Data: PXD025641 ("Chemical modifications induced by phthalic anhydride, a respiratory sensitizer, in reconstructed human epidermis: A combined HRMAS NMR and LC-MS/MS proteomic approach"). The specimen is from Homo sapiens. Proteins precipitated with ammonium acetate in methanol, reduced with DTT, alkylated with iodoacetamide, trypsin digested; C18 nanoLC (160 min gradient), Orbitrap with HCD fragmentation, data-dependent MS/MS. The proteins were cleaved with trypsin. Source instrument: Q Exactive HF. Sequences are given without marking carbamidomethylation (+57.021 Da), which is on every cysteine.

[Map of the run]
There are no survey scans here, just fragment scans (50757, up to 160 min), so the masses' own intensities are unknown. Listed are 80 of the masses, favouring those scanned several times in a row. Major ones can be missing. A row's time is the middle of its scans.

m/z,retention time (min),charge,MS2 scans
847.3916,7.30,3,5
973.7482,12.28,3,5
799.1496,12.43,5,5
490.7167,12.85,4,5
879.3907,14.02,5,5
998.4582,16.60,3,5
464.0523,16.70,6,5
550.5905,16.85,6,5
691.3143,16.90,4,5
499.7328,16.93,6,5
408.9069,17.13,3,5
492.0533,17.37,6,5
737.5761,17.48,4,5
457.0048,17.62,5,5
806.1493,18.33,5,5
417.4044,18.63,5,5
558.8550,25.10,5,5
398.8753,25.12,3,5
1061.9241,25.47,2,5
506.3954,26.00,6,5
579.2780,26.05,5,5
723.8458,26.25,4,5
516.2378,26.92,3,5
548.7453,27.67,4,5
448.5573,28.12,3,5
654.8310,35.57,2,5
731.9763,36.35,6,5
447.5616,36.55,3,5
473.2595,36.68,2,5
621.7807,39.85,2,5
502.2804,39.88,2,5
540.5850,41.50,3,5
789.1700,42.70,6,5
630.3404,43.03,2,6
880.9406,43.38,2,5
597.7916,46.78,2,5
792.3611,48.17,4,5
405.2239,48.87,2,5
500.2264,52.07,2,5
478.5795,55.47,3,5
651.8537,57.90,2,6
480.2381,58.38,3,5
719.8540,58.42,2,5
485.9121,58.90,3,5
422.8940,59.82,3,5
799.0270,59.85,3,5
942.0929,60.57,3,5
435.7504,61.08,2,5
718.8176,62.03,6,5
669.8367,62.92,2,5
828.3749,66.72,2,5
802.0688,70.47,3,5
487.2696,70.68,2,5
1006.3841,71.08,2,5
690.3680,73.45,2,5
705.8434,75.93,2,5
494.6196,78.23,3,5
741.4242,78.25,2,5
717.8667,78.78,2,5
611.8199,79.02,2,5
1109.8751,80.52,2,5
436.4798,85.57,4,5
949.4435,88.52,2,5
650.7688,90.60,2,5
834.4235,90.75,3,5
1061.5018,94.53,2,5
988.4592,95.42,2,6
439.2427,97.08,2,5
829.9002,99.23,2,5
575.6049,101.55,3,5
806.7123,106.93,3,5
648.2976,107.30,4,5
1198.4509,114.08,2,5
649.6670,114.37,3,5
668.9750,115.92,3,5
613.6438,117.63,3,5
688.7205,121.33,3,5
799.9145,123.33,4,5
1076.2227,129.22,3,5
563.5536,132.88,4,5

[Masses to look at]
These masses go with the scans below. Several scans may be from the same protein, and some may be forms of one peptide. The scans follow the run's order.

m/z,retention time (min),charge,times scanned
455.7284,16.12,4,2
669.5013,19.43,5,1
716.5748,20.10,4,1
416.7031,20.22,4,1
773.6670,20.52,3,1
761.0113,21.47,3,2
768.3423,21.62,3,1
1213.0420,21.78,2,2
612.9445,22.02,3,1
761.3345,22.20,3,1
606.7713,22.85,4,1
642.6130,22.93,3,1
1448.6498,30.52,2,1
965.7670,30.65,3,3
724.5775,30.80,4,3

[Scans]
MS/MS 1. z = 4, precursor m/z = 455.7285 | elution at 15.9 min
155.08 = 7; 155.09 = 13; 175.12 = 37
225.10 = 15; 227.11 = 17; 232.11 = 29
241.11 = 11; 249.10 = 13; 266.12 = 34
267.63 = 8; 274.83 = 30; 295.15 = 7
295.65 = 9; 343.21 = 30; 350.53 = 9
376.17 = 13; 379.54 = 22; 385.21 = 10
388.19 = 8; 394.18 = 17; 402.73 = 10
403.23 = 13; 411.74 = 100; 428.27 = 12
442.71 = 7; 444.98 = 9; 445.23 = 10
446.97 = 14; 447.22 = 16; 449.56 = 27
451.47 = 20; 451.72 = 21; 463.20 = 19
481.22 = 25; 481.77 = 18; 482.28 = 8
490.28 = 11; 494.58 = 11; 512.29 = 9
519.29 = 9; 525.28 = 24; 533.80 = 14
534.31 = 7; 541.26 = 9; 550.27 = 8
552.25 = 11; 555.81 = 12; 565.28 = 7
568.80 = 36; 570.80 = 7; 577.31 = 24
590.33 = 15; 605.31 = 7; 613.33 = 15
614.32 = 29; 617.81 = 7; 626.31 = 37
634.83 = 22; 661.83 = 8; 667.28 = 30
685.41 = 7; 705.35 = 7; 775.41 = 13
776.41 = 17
First choice: HQQSADSSR[Deamidated]HSGIPRR [90%]
Source protein: Filaggrin (FLG, P20930)
Peak annotations:
175.12  y1
225.10  internal-HS
232.11  b4-H2O(2+)
241.11  b4(2+)
249.10  b2-NH3
266.12  b2
267.63  b5-H2O(2+)
274.83  y7(3+)
343.21  y6(2+)
376.17  b3-H2O
385.21  y10(3+)
394.18  b3
402.73  y7-H2O(2+)
403.23  y7-NH3(2+)
411.74  y7(2+)
428.27  y3
451.47  precursor-NH3(4+)
451.72  precursor-NH3(4+) 13C
463.20  b4-H2O
481.22  b4
481.77  y8-NH3(2+)
490.28  y8(2+)
525.28  y9-NH3(2+)
533.80  y9(2+)
552.25  b5
568.80  y10-NH3(2+)
577.31  y10(2+)
626.31  y11-NH3(2+)
634.83  y11(2+)
661.83  y12-NH3(2+)
667.28  b6
685.41  y6
705.35  y13-NH3(2+)

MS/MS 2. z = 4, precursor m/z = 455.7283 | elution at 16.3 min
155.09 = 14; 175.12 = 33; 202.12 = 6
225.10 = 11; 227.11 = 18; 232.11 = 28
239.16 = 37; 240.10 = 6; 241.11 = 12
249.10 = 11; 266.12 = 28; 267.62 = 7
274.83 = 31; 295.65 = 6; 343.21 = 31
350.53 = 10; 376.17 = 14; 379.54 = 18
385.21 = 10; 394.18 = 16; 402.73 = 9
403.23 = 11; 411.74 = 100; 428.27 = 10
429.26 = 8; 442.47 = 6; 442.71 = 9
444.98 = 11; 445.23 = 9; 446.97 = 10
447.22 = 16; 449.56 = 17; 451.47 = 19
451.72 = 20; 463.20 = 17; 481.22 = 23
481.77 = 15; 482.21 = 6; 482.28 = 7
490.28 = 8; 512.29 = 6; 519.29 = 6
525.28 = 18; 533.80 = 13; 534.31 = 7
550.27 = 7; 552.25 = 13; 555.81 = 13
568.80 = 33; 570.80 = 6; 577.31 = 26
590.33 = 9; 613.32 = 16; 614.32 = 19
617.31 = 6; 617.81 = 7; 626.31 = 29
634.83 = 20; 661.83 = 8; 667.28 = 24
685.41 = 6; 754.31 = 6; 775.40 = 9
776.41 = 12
The same precursor as scan 1 and at about the same time. Recurring here: that scan's y6(2+), y7(2+), y7(3+), y8(2+), y9(2+), y10(2+), y10(3+) and y11(2+).
First choice: HQQSADSSR[Deamidated]HSGIPRR [90%]
Source protein: Filaggrin (FLG, P20930)
Peak annotations:
175.12  y1
225.10  internal-HS
232.11  b4-H2O(2+)
241.11  b4(2+)
249.10  b2-NH3
266.12  b2
267.62  b5-H2O(2+)
274.83  y7(3+)
343.21  y6(2+)
376.17  b3-H2O
385.21  y10(3+)
394.18  b3
402.73  y7-H2O(2+)
403.23  y7-NH3(2+)
411.74  y7(2+)
428.27  y3
451.47  precursor-NH3(4+)
451.72  precursor-NH3(4+) 13C
463.20  b4-H2O
481.22  b4
481.77  y8-NH3(2+)
490.28  y8(2+)
525.28  y9-NH3(2+)
533.80  y9(2+)
552.25  b5
568.80  y10-NH3(2+)
577.31  y10(2+)
626.31  y11-NH3(2+)
634.83  y11(2+)
661.83  y12-NH3(2+)
667.28  b6
685.41  y6
754.31  b7

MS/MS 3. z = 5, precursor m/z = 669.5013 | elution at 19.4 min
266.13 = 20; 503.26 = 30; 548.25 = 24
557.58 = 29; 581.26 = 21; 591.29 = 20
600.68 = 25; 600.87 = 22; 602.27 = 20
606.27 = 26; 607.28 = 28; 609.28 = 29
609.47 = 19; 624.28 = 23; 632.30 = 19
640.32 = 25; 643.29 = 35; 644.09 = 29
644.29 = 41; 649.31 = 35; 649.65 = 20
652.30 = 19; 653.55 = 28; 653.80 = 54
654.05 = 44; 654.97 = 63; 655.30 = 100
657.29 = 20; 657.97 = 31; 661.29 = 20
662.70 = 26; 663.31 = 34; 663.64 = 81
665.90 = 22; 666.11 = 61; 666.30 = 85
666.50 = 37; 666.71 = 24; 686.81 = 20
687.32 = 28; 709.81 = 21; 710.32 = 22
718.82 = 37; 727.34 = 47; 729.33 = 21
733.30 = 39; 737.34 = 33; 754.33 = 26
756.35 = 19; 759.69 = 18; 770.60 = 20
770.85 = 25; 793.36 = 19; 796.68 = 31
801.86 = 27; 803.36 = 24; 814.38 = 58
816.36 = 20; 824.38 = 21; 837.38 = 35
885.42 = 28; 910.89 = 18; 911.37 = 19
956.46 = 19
First choice: AGHGHSADSSRQSGTPHAETSSGGQAASSHEQAR [90%]
Source protein: Filaggrin (FLG, P20930)
Peak annotations:
266.13  b3
503.26  y4
557.58  b17(3+)
581.26  b18(3+)
624.28  b19(3+)
640.32  y5
643.29  y13(2+)
657.97  b20(3+)
665.90  precursor-H2O(5+)
686.81  y14(2+)
687.32  y14(2+) 13C
709.81  b15-H2O(2+)
710.32  y6-NH3
718.82  b15(2+)
727.34  y6
733.30  b8
737.34  y15(2+)
796.68  b25(3+)
801.86  y16(2+)
814.38  y7
837.38  y17(2+)
885.42  y8
956.46  y9

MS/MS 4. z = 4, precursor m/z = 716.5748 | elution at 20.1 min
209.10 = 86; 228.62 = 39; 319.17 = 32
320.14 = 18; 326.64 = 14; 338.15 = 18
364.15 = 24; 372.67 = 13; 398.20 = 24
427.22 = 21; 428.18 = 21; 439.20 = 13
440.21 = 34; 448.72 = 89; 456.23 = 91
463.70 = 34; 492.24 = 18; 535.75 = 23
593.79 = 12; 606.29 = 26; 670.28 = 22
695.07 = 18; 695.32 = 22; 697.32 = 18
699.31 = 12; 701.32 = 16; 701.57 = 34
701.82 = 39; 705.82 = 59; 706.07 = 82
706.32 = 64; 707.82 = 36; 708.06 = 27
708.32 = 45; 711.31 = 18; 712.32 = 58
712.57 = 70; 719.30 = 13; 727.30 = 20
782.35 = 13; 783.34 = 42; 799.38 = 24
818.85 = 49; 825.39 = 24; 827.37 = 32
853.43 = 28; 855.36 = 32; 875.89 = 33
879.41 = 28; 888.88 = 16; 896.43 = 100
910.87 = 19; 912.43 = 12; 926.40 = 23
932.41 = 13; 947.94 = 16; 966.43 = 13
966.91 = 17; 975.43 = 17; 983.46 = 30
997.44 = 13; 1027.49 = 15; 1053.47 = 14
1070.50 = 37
First choice: HAETSSGGQAASSHEQARSSPGERHGSR at M+2 [65%] / HAETSSGGQAASSHEQ[Deamidated]ARSSPGERHGSR at M+1 [25%]
Either deamidation, or the instrument picked a heavier isotope.
Source protein: Filaggrin (FLG, P20930)
Peak annotations, assuming the first:
209.10  b2
228.62  y4(2+)
319.17  y3
320.14  b3-H2O
326.64  b7-H2O(2+)
338.15  b3
364.15  b8(2+)
428.18  b9(2+)
439.20  b4
456.23  y4
463.70  b10(2+)
670.28  b7
719.30  b15(2+)
727.30  b8
783.34  b16(2+)
818.85  b17(2+)
827.37  a9
855.36  b9
926.40  b10
975.43  b20-NH3(2+)
997.44  b11

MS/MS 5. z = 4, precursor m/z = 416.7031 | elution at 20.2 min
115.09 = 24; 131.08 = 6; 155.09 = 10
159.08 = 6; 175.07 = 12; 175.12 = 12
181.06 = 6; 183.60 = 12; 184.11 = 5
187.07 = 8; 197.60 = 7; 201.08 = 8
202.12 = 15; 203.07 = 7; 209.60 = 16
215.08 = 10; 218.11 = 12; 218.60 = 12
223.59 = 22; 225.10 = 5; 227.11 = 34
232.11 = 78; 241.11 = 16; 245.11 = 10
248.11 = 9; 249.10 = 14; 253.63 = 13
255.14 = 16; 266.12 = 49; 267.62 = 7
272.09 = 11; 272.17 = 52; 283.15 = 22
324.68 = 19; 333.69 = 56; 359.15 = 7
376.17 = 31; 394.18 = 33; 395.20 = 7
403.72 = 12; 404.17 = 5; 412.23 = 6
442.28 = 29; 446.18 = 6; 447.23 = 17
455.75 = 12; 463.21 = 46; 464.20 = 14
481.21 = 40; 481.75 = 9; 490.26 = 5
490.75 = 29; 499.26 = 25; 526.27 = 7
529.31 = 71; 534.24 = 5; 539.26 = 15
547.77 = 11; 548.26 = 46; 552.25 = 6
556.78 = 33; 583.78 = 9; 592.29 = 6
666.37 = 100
Against scan 2, this peptide measures about 156.10 Da lighter. The peaks in common include that scan's b2, b3, b4, b4(2+), b5 and y1. Shifted by that mass, divided by the ion's charge: scan 2's y3 to 272.17 (y2 here), y6 to 529.31 (y5 here), y7(2+) to 333.69 (y6(2+) here), y8(2+) to 412.23 (y7(2+) here), y9(2+) to 455.75 (y8(2+) here).
First choice: HQQSADSSR[Deamidated]HSGIPR [90%]
Source protein: Filaggrin (FLG, P20930)
Peak annotations:
131.08  internal-SA-CO
159.08  internal-SA
175.07  internal-SS
175.12  y1
187.07  internal-AD
197.60  b3(2+)
203.07  internal-DS
225.10  internal-HS
232.11  b4-H2O(2+)
241.11  b4(2+)
248.11  b2-H2O
249.10  b2-NH3
255.14  y2-NH3
266.12  b2
267.62  b5-H2O(2+)
272.17  y2
324.68  y6-H2O(2+)
333.69  y6(2+)
376.17  b3-H2O
394.18  b3
395.20  y11(3+)
403.72  y7-NH3(2+)
412.23  y7(2+)
442.28  y4
447.23  y8-NH3(2+)
455.75  y8(2+)
463.21  b4-H2O
481.21  b4
490.26  y9-H2O(2+)
490.75  y9-NH3(2+)
499.26  y9(2+)
529.31  y5
534.24  b5-H2O
547.77  y10-H2O(2+)
548.26  y10-NH3(2+)
552.25  b5
556.78  y10(2+)
583.78  y11-NH3(2+)
592.29  y11(2+)
666.37  y6

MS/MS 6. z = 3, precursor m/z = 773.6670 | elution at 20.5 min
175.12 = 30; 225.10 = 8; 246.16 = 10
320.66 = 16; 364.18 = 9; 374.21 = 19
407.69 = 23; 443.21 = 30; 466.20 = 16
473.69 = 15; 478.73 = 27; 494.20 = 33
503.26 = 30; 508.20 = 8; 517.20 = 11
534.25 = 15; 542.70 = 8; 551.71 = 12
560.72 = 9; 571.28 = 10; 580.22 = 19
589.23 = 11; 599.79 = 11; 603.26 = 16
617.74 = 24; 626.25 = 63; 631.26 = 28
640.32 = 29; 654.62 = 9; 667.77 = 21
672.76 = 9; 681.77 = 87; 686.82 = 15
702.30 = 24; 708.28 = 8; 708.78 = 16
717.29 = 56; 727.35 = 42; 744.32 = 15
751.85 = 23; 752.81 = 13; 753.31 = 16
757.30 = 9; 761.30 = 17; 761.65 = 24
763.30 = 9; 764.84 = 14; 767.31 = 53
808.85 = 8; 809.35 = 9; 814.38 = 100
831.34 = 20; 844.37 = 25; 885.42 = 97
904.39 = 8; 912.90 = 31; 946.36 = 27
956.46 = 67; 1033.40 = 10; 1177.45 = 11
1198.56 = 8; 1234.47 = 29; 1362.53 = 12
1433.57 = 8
Compared with scan 3, this peptide measures about 1024.49 Da lighter. Recurring here: that scan's y4, y5, y6, y7, y8, y9 and y14(2+).
First choice: QSGTPHAETSSGGQAASSHEQAR + a potassium ion in place of a proton (+37.956 Da) (site open) [90%]
Source protein: Filaggrin (FLG, P20930)
Peak annotations:
175.12  y1
225.10  internal-SH
246.16  y2
320.66  y5(2+)
364.18  y6(2+)
374.21  y3
407.69  y7(2+)
443.21  y8(2+)
466.20  internal-HEQA
478.73  y9(2+)
503.26  y4
534.25  y10-NH3(2+)
599.79  y12(2+)
640.32  y5
686.82  y14(2+)
708.78  b15-H2O(2+)
727.35  y6
753.31  b16(2+)
814.38  y7
831.34  b18-H2O(2+)
885.42  y8
956.46  y9
1198.56  y12

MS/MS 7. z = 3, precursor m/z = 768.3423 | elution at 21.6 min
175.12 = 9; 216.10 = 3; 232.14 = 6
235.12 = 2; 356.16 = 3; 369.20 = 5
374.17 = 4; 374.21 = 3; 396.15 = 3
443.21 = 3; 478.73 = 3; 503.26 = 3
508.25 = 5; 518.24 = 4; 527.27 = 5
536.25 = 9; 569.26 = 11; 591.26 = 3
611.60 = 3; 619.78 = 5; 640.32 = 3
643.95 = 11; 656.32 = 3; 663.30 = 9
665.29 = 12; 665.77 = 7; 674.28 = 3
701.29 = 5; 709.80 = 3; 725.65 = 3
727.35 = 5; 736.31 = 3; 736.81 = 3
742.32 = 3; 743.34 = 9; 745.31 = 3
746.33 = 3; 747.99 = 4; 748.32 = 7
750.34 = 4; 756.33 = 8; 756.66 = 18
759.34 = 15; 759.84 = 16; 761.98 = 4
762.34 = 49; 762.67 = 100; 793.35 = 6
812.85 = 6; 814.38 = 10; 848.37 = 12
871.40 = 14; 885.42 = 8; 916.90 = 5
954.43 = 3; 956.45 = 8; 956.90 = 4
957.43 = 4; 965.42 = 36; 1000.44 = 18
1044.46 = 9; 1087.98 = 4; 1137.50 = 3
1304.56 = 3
Relative to scan 6, the neutral mass is about 15.97 Da lighter. Recurring here: that scan's y4, y5, y6, y7, y8, y8(2+), y9 and y9(2+). Shifted by that mass, divided by the ion's charge: scan 6's b16(2+) to 745.31.
First choice: QSGTPHAETSSGGQAASSHEQAR, carrying a sodium ion in place of a proton (+21.982 Da) at an undetermined site [90%]
Source protein: Filaggrin (FLG, P20930)
Peak annotations:
175.12  y1
216.10  b2
235.12  internal-PH
356.16  b4-H2O
374.17  b4
374.21  y3
443.21  y8(2+)
478.73  y9(2+)
503.26  y4
591.26  b6-NH3
640.32  y5
665.77  b14-NH3(2+)
674.28  b14(2+)
701.29  b15-NH3(2+)
709.80  b15(2+)
725.65  y22(3+)
727.35  y6
736.31  b16-H2O(2+)
736.81  b16-NH3(2+)
745.31  b16(2+)
762.34  precursor-H2O(3+)
762.67  precursor-NH3(3+)
812.85  y16(2+)
814.38  y7
848.37  y17(2+)
885.42  y8
916.90  y18(2+)
956.45  y9
965.42  y19(2+)
1044.46  y21(2+)
1087.98  y22(2+)

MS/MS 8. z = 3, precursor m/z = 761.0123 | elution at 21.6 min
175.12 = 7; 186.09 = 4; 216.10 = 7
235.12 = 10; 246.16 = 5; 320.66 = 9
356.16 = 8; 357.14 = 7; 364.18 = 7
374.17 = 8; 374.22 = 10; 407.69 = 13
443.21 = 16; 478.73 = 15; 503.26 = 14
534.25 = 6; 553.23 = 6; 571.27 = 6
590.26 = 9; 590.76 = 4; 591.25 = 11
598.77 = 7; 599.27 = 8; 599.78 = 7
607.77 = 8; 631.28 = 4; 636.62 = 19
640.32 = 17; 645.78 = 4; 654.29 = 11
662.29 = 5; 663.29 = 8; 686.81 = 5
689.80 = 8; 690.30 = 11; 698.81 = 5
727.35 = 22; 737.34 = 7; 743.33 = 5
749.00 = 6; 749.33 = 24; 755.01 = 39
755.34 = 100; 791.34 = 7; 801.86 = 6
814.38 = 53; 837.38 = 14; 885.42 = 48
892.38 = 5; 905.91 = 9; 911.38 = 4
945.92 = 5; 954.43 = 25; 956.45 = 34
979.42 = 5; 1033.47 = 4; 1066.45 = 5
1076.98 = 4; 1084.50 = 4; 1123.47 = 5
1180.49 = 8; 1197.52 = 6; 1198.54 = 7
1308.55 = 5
Relative to scan 7, the neutral mass is about 21.99 Da lighter. Shared peaks include scan 7's y4, y5, y6, y7, y8, y8(2+), y9 and y9(2+). Moved by the same mass, divided by the ion's charge: that scan's b14(2+) to 663.29, b15(2+) to 698.81, y16(2+) to 801.86, y17(2+) to 837.38, y18(2+) to 905.91.
First choice: QSGTPHAETSSGGQAASSHEQAR [99%]
Source protein: Filaggrin (FLG, P20930)
Peak annotations:
175.12  y1
186.09  internal-GQ
216.10  b2
235.12  internal-PH
246.16  y2
320.66  y5(2+)
356.16  b4-H2O
357.14  b4-NH3
364.18  y6(2+)
374.17  b4
374.22  y3
407.69  y7(2+)
443.21  y8(2+)
478.73  y9(2+)
503.26  y4
534.25  y10-NH3(2+)
571.27  y11(2+)
591.25  b6-NH3
599.27  b13(2+)
599.78  y12(2+)
640.32  y5
654.29  b14-H2O(2+)
662.29  b7-NH3
663.29  b14(2+)
686.81  y14(2+)
689.80  b15-H2O(2+)
690.30  b15-NH3(2+)
698.81  b15(2+)
727.35  y6
737.34  y15(2+)
755.01  precursor-H2O(3+)
755.34  precursor-NH3(3+)
791.34  b8-NH3
801.86  y16(2+)
814.38  y7
837.38  y17(2+)
885.42  y8
892.38  b9-NH3
905.91  y18(2+)
945.92  y19-NH3(2+)
954.43  y19(2+)
956.45  y9
979.42  b10-NH3
1033.47  y21(2+)
1066.45  b11-NH3
1076.98  y22(2+)
1123.47  b12-NH3
1180.49  b13-NH3
1197.52  b13
1308.55  b14-NH3

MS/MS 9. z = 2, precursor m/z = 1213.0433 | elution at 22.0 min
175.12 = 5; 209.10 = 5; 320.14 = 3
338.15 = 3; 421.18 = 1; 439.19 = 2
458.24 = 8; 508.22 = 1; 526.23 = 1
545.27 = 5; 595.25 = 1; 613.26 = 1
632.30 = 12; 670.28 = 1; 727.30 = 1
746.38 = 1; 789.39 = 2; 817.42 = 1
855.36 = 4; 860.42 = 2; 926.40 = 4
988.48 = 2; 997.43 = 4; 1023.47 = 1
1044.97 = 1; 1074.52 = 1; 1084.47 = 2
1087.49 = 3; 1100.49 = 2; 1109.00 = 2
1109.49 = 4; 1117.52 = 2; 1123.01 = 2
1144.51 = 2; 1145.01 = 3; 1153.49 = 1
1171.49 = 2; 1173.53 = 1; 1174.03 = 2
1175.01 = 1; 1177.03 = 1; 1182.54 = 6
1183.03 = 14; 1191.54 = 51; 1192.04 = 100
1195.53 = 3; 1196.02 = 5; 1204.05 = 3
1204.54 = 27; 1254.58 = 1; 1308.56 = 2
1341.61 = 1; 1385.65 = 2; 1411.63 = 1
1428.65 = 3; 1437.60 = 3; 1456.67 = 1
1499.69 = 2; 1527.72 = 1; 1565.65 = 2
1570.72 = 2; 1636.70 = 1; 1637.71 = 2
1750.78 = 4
First choice: HAETSSGGQAASSHEQAR[Deamidated]SSPGER [90%]
Source protein: Filaggrin (FLG, P20930)
Peak annotations:
175.12  y1
209.10  b2
320.14  b3-H2O
338.15  b3
421.18  b4-H2O
439.19  b4
458.24  y4
508.22  b5-H2O
526.23  b5
545.27  y5
595.25  b6-H2O
613.26  b6
632.30  y6
670.28  b7
727.30  b8
789.39  y7
855.36  b9
860.42  y8
926.40  b10
988.48  y9
997.43  b11
1084.47  b12
1100.49  y10-NH3
1117.52  y10
1144.51  y23(2+)
1145.01  y23(2+) 13C
1153.49  b13-H2O
1171.49  b13
1204.54  precursor-NH3(2+)
1254.58  y11
1308.56  b14
1341.61  y12
1411.63  y13-NH3
1428.65  y13
1437.60  b15
1499.69  y14
1565.65  b16
1570.72  y15
1636.70  b17
1637.71  b17 13C

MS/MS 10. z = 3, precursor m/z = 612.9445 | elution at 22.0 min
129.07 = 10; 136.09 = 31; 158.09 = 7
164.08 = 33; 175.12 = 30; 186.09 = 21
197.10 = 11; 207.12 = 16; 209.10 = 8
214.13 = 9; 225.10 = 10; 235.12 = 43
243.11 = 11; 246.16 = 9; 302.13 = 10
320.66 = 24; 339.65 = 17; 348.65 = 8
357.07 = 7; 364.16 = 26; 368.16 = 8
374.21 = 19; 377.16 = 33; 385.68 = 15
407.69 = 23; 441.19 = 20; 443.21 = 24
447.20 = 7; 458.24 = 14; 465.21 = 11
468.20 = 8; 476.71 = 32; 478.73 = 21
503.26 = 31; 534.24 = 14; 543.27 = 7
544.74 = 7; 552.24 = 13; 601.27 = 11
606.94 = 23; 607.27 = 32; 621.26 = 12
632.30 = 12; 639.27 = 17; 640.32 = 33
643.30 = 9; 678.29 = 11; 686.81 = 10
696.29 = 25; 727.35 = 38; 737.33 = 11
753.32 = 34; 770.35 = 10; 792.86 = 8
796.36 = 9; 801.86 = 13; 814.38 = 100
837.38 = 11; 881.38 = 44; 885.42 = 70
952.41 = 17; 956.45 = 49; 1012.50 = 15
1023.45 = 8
Against scan 8, this peptide measures about 444.20 Da lighter. Shared peaks include scan 8's y8, y8(2+), y9, y9(2+), y14(2+), y15(2+), y16(2+) and y17(2+). Shifted by that mass, divided by the ion's charge: scan 8's b13 to 753.32 (b8 here), b13(2+) to 377.16 (b8(2+) here), b14(2+) to 441.19 (b9(2+) here), b15(2+) to 476.71 (b10(2+) here).
First choice: [Delta:H(2)C(2)]-HAETSSGGQAASSHEQAR [90%]
Source protein: Filaggrin (FLG, P20930)
Peak annotations:
136.09  a1
158.09  y1-NH3
164.08  b1
175.12  y1
186.09  internal-GQ
197.10  internal-SH-CO
207.12  a2
225.10  internal-SH
235.12  b2
243.11  internal-GGQ
246.16  y2
320.66  y5(2+)
339.65  b7-H2O(2+)
348.65  b7(2+)
364.16  b3
368.16  b8-H2O(2+)
374.21  y3
377.16  b8(2+)
407.69  y7(2+)
441.19  b9(2+)
443.21  y8(2+)
447.20  b4-H2O
465.21  b4
468.20  b10-NH3(2+)
476.71  b10(2+)
478.73  y9(2+)
503.26  y4
552.24  b5
606.94  precursor-H2O(3+)
607.27  precursor-NH3(3+)
621.26  b6-H2O
639.27  b6
640.32  y5
643.30  y13(2+)
678.29  b7-H2O
686.81  y14(2+)
696.29  b7
727.35  y6
737.33  y15(2+)
753.32  b8
792.86  y16-H2O(2+)
801.86  y16(2+)
814.38  y7
837.38  y17(2+)
881.38  b9
885.42  y8
952.41  b10
956.45  y9
1023.45  b11

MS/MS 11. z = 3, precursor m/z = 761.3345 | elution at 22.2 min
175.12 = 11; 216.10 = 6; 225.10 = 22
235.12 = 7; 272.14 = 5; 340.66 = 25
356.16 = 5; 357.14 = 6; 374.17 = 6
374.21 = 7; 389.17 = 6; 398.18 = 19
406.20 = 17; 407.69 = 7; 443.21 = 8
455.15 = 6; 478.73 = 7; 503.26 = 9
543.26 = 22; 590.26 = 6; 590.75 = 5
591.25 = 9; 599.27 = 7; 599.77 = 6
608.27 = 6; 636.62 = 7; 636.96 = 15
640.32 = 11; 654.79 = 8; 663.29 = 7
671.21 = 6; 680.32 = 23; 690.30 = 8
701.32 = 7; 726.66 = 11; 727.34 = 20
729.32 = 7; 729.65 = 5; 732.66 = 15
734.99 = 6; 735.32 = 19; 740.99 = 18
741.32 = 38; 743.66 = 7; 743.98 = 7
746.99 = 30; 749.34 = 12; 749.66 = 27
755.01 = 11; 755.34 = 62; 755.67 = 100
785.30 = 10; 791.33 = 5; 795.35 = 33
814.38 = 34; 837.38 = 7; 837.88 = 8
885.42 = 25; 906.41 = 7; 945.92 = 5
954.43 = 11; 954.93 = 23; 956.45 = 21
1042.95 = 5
First choice: QSGTPHAETSSGGQ[Deamidated]AASSHEQAR [35%]
Source protein: Filaggrin (FLG, P20930), if the peptide is right
Peak annotations:
175.12  y1
216.10  b2
225.10  internal-SH
235.12  internal-PH
356.16  b4-H2O
357.14  b4-NH3
374.17  b4
374.21  y3
407.69  y7(2+)
443.21  y8(2+)
478.73  y9(2+)
503.26  y4
591.25  b6-NH3
599.27  b13(2+)
640.32  y5
729.32  y15-NH3(2+)
755.34  precursor-H2O(3+)
755.67  precursor-NH3(3+)
791.33  b8-NH3
814.38  y7
885.42  y8
906.41  y18(2+)
945.92  y19-H2O(2+)
954.93  y19(2+)
956.45  y9

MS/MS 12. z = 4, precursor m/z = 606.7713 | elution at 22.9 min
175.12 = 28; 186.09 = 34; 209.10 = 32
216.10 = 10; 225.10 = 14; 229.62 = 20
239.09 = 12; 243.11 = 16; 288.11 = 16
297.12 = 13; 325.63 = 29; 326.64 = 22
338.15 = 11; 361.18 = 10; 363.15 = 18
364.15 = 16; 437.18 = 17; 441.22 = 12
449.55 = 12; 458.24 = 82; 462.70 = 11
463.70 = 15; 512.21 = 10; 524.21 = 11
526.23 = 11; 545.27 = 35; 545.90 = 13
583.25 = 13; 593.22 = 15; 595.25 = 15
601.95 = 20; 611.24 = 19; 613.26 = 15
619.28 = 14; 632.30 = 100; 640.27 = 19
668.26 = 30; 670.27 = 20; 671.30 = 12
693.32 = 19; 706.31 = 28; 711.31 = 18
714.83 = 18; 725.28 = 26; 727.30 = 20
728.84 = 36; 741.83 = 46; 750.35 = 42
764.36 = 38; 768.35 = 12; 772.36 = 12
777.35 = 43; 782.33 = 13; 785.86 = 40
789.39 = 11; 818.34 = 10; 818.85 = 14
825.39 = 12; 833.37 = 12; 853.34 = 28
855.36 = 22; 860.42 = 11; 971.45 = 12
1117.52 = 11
Relative to scan 9, the neutral mass is about 1.02 Da lighter. The peaks in common include that scan's b6, b7, b8, b9, y1, y4, y5 and y6.
First choice: HAETSSGGQAASSHEQARSSPGER [90%]
Source protein: Filaggrin (FLG, P20930)
Peak annotations:
175.12  y1
209.10  b2
229.62  y4(2+)
243.11  internal-GGQ
326.64  b7-H2O(2+)
338.15  b3
361.18  y3
364.15  b8(2+)
458.24  y4
463.70  b10(2+)
526.23  b5
545.27  y5
595.25  b6-H2O
613.26  b6
632.30  y6
670.27  b7
727.30  b8
818.85  b17(2+)
855.36  b9

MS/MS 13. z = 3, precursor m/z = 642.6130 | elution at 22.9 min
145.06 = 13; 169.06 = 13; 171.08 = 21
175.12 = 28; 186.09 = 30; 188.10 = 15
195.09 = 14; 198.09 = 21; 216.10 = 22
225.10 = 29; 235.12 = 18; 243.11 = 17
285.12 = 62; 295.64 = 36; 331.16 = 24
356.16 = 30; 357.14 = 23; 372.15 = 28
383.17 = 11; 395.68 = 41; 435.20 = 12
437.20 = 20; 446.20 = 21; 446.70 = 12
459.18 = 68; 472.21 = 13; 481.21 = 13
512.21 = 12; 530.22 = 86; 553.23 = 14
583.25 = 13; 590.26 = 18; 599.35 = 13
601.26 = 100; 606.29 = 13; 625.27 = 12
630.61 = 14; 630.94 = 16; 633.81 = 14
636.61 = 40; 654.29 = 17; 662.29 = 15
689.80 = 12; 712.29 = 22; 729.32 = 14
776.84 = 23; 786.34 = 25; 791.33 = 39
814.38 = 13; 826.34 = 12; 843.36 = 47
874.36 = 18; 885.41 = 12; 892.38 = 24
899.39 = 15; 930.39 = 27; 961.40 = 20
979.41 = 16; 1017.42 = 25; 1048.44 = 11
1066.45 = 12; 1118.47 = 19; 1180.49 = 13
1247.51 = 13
Compared with scan 8, this peptide measures about 355.20 Da lighter. The peaks in common include that scan's b2. Moved by the same mass: that scan's y5 to 285.12 (y2 here), y6 to 372.15 (y3 here), y7 to 459.18 (y4 here), y8 to 530.22 (y5 here), y9 to 601.26 (y6 here).
First choice: QSGTPHAETSSGGQAASSHE [99%]
Source protein: Filaggrin (FLG, P20930)
Peak annotations:
145.06  internal-SG
186.09  internal-GQ
188.10  a2
198.09  b2-H2O
216.10  b2
225.10  internal-SH
235.12  internal-PH
243.11  internal-GGQ
285.12  y2
295.64  b6-H2O(2+)
331.16  b7-H2O(2+)
356.16  b4-H2O
357.14  b4-NH3
372.15  y3
383.17  internal-ASSH
395.68  b8-H2O(2+)
435.20  internal-PHAE
446.20  b9-H2O(2+)
446.70  b9-NH3(2+)
459.18  y4
512.21  y5-H2O
530.22  y5
583.25  y6-H2O
590.26  b6-H2O
601.26  y6
636.61  precursor-H2O(3+)
654.29  b14-H2O(2+)
662.29  b7-NH3
689.80  b15-H2O(2+)
712.29  y7-NH3
729.32  y7
776.84  y16(2+)
786.34  y8
791.33  b8-NH3
826.34  y9-NH3
843.36  y9
892.38  b9-NH3
899.39  y19(2+)
930.39  y10
979.41  b10-NH3
1017.42  y11
1066.45  b11-NH3
1118.47  y12
1180.49  b13-NH3
1247.51  y13

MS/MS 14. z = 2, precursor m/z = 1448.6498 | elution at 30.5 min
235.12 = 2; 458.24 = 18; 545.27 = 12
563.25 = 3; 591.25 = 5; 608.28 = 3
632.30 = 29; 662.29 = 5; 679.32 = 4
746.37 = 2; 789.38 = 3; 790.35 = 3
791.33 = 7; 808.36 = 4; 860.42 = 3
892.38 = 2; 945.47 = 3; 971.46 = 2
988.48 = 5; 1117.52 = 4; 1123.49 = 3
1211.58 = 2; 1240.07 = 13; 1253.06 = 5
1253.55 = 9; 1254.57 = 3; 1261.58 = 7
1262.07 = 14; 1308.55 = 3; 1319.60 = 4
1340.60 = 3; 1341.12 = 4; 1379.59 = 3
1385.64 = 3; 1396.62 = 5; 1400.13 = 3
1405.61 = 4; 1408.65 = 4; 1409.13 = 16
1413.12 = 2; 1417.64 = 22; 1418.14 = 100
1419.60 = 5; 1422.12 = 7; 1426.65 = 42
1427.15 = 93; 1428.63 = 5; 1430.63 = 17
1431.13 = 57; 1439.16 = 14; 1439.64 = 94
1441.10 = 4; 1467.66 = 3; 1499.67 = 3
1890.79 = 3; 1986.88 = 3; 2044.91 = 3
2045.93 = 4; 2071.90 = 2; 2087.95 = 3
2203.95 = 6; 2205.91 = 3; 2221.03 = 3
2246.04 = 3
First choice: QSGTPHAETSSGGQAASSHEQ[Deamidated]ARSSPGER at M+1 [90%]
Source protein: Filaggrin (FLG, P20930)
Peak annotations:
458.24  y4
545.27  y5
591.25  b6-NH3
608.28  b6
632.30  y6
662.29  b7-NH3
679.32  b7
790.35  b8-H2O
791.33  b8-NH3
808.36  b8
892.38  b9-NH3
971.46  y9-NH3
988.48  y9
1117.52  y10
1123.49  b23-H2O(2+)
1253.06  y25-NH3(2+)
1253.55  y25-NH3(2+) 13C
1254.57  y11
1261.58  y25(2+)
1308.55  b14-NH3
1340.60  y27(2+)
1379.59  b15-NH3
1396.62  b15
1428.63  y13
1439.16  precursor-H2O(2+)
1439.64  precursor-NH3(2+)
1467.66  b16
1499.67  y14
1890.79  b20-NH3
1986.88  y20
2087.95  y21

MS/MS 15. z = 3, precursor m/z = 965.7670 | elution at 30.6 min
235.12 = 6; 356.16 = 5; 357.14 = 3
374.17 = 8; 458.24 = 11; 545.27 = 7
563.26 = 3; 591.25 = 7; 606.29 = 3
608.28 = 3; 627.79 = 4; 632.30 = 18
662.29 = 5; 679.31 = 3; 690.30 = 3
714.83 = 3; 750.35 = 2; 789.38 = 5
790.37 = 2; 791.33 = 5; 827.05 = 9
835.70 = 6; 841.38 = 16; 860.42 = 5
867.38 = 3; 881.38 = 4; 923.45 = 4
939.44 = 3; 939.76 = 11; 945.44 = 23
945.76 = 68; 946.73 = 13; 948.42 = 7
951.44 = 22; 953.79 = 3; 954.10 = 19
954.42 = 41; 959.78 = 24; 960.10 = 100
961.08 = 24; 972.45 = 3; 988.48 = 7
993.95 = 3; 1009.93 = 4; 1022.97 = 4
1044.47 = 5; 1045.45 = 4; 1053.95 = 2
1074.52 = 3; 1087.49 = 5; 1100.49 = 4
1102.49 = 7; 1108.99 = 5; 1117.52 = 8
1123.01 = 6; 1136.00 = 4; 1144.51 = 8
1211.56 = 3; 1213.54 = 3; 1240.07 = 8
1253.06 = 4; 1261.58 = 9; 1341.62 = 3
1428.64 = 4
Relative to scan 9, this peptide measures about 470.21 Da heavier. The peaks in common include scan 9's y6, y7, y8, y9, y10, y12, y13 and y23(2+). Moved by the same mass: scan 9's b2 to 679.31 (b7 here).
First choice: QSGTPHAETSSGGQAASSHEQAR[Deamidated]SSPGER [90%]
Source protein: Filaggrin (FLG, P20930)
Peak annotations:
235.12  internal-PH
356.16  b4-H2O
357.14  b4-NH3
374.17  b4
458.24  y4
545.27  y5
591.25  b6-NH3
608.28  b6
627.79  y11(2+)
632.30  y6
662.29  b7-NH3
679.31  b7
690.30  b15-NH3(2+)
714.83  y13(2+)
750.35  y14(2+)
789.38  y7
791.33  b8-NH3
841.38  y16-NH3(2+)
860.42  y8
881.38  b19-NH3(2+)
960.10  precursor-NH3(3+)
988.48  y9
993.95  y20(2+)
1009.93  b21-NH3(2+)
1044.47  y21(2+)
1053.95  b22(2+)
1100.49  y10-NH3
1108.99  y22(2+)
1117.52  y10
1136.00  y23-NH3(2+)
1144.51  y23(2+)
1253.06  y25-NH3(2+)
1341.62  y12
1428.64  y13

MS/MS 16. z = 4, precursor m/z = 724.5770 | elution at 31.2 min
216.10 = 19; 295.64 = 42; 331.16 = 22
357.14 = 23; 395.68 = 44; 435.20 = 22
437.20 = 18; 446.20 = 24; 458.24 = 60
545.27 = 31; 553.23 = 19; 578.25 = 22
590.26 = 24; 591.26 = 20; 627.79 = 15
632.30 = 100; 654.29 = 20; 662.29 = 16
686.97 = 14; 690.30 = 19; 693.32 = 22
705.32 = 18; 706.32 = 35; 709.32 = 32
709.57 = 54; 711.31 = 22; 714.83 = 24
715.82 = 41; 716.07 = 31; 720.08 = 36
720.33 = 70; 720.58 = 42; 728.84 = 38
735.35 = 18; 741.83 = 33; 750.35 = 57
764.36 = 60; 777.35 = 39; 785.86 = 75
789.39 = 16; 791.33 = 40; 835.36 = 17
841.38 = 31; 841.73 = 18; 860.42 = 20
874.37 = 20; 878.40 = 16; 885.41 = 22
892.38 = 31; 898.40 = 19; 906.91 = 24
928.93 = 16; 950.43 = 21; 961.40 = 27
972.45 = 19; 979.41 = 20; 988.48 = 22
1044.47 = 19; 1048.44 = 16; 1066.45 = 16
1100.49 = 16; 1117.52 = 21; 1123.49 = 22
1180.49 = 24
The same neutral mass as scan 15, in a different charge state. The peaks in common include that scan's y7, y8, y9, y10, y11(2+), y13(2+), y14(2+) and y21(2+).
First choice: QSGTPHAETSSGGQAASSHEQAR[Deamidated]SSPGER [90%]
Source protein: Filaggrin (FLG, P20930)
Peak annotations:
216.10  b2
295.64  b6-H2O(2+)
331.16  b7-H2O(2+)
357.14  b4-NH3
395.68  b8-H2O(2+)
435.20  internal-PHAE
446.20  b9-H2O(2+)
458.24  y4
545.27  y5
591.26  b6-NH3
627.79  y11(2+)
632.30  y6
654.29  b14-H2O(2+)
662.29  b7-NH3
690.30  b15-NH3(2+)
706.32  y13-NH3(2+)
714.83  y13(2+)
720.08  precursor-H2O(4+)
720.33  precursor-NH3(4+)
720.58  precursor-NH3(4+) 13C
741.83  y14-NH3(2+)
750.35  y14(2+)
777.35  y15-NH3(2+)
785.86  y15(2+)
789.39  y7
791.33  b8-NH3
841.38  y25(3+)
860.42  y8
878.40  y17(2+)
892.38  b9-NH3
898.40  y18-NH3(2+)
906.91  y18(2+)
950.43  y19(2+)
979.41  b10-NH3
988.48  y9
1044.47  y21(2+)
1066.45  b11-NH3
1100.49  y10-NH3
1117.52  y10
1180.49  b13-NH3

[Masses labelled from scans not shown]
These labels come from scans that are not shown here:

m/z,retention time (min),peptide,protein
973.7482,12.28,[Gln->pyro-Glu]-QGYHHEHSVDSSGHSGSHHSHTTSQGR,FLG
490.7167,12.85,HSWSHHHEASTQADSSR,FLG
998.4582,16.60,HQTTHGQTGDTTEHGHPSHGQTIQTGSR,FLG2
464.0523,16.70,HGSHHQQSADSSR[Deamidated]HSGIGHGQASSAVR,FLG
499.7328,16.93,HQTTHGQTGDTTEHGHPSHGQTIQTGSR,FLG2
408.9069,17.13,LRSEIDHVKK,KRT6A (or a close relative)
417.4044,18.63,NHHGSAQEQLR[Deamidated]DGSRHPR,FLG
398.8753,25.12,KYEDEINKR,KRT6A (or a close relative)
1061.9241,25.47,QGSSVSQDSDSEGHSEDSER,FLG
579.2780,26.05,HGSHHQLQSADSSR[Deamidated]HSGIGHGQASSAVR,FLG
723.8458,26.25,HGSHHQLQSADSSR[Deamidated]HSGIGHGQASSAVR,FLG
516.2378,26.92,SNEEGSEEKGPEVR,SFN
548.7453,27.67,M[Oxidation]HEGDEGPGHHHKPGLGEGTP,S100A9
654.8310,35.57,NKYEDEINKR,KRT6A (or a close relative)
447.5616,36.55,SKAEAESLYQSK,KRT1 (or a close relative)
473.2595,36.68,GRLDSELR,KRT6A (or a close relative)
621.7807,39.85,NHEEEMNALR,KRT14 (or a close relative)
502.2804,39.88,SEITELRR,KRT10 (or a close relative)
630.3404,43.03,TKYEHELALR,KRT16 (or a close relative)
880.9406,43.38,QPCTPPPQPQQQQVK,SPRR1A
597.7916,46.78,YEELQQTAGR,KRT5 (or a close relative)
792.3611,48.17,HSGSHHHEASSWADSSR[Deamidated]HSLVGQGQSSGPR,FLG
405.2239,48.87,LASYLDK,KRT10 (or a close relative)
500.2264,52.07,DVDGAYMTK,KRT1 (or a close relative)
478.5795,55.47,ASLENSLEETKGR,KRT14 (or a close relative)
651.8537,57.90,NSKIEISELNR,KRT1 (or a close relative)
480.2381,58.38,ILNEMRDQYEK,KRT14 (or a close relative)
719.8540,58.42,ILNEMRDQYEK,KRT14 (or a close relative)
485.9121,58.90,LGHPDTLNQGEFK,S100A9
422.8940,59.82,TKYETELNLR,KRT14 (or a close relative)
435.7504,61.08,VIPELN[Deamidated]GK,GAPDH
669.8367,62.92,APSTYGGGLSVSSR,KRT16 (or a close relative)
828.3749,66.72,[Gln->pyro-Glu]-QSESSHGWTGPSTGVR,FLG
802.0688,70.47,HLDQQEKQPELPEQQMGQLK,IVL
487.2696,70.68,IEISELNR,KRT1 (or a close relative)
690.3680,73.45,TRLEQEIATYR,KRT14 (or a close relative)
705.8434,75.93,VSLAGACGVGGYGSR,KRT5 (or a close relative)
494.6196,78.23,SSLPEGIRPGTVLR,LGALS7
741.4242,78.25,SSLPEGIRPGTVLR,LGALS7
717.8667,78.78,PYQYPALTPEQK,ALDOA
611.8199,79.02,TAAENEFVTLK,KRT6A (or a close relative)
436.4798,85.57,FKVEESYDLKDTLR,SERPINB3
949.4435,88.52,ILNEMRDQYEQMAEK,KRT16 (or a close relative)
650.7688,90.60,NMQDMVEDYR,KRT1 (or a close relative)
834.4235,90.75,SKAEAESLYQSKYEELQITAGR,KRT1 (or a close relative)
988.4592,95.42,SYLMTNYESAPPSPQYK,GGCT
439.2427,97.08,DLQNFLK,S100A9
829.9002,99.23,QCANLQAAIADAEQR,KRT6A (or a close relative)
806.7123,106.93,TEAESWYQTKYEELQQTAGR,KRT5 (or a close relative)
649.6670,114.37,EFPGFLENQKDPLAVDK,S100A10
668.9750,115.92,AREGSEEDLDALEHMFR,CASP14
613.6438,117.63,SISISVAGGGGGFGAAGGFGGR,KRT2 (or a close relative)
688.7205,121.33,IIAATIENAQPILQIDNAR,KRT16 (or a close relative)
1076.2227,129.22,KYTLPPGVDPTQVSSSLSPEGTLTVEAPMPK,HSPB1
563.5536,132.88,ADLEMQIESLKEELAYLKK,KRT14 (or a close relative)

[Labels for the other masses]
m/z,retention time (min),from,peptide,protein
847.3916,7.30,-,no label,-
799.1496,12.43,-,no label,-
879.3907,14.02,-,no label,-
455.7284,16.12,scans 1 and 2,HQQSADSSR[Deamidated]HSGIPRR,FLG
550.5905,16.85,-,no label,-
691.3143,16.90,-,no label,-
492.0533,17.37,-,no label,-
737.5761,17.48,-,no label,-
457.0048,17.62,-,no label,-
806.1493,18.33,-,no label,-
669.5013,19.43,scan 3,AGHGHSADSSRQSGTPHAETSSGGQAASSHEQAR,FLG
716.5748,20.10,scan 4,HAETSSGGQAASSHEQARSSPGERHGSR at M+2 (uncertain),FLG
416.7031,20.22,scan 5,HQQSADSSR[Deamidated]HSGIPR,FLG
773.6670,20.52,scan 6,QSGTPHAETSSGGQAASSHEQAR with a potassium ion in place of a proton (+37.956 Da); the site is not settled,FLG
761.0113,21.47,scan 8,QSGTPHAETSSGGQAASSHEQAR,FLG
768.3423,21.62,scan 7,QSGTPHAETSSGGQAASSHEQAR with a sodium ion in place of a proton (+21.982 Da); the site is not settled,FLG
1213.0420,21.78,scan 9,HAETSSGGQAASSHEQAR[Deamidated]SSPGER,FLG
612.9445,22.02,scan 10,[Delta:H(2)C(2)]-HAETSSGGQAASSHEQAR,FLG
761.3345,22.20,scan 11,QSGTPHAETSSGGQ[Deamidated]AASSHEQAR (only a guess),"FLG, if the peptide is right"
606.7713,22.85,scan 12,HAETSSGGQAASSHEQARSSPGER,FLG
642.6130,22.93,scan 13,QSGTPHAETSSGGQAASSHE,FLG
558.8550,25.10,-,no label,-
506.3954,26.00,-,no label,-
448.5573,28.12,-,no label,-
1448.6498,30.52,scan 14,QSGTPHAETSSGGQAASSHEQ[Deamidated]ARSSPGER at M+1,FLG
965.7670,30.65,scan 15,QSGTPHAETSSGGQAASSHEQAR[Deamidated]SSPGER,FLG
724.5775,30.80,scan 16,QSGTPHAETSSGGQAASSHEQAR[Deamidated]SSPGER,FLG
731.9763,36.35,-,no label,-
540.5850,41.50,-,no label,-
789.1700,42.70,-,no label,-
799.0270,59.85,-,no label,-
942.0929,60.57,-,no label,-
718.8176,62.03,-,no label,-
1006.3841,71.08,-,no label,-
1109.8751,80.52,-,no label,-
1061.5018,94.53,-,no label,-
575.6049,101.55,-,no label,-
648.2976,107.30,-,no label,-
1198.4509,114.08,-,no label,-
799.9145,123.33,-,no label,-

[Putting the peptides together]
- Scans 1, 2, 3, 4, 5, 6, 7, 8, 9, 10, 12, 13, 14, 15 and 16: 9 peptides of Filaggrin (FLG, P20930). These scans cover residues 993-1052 of its 4061 residues. Scan 11 may belong here too.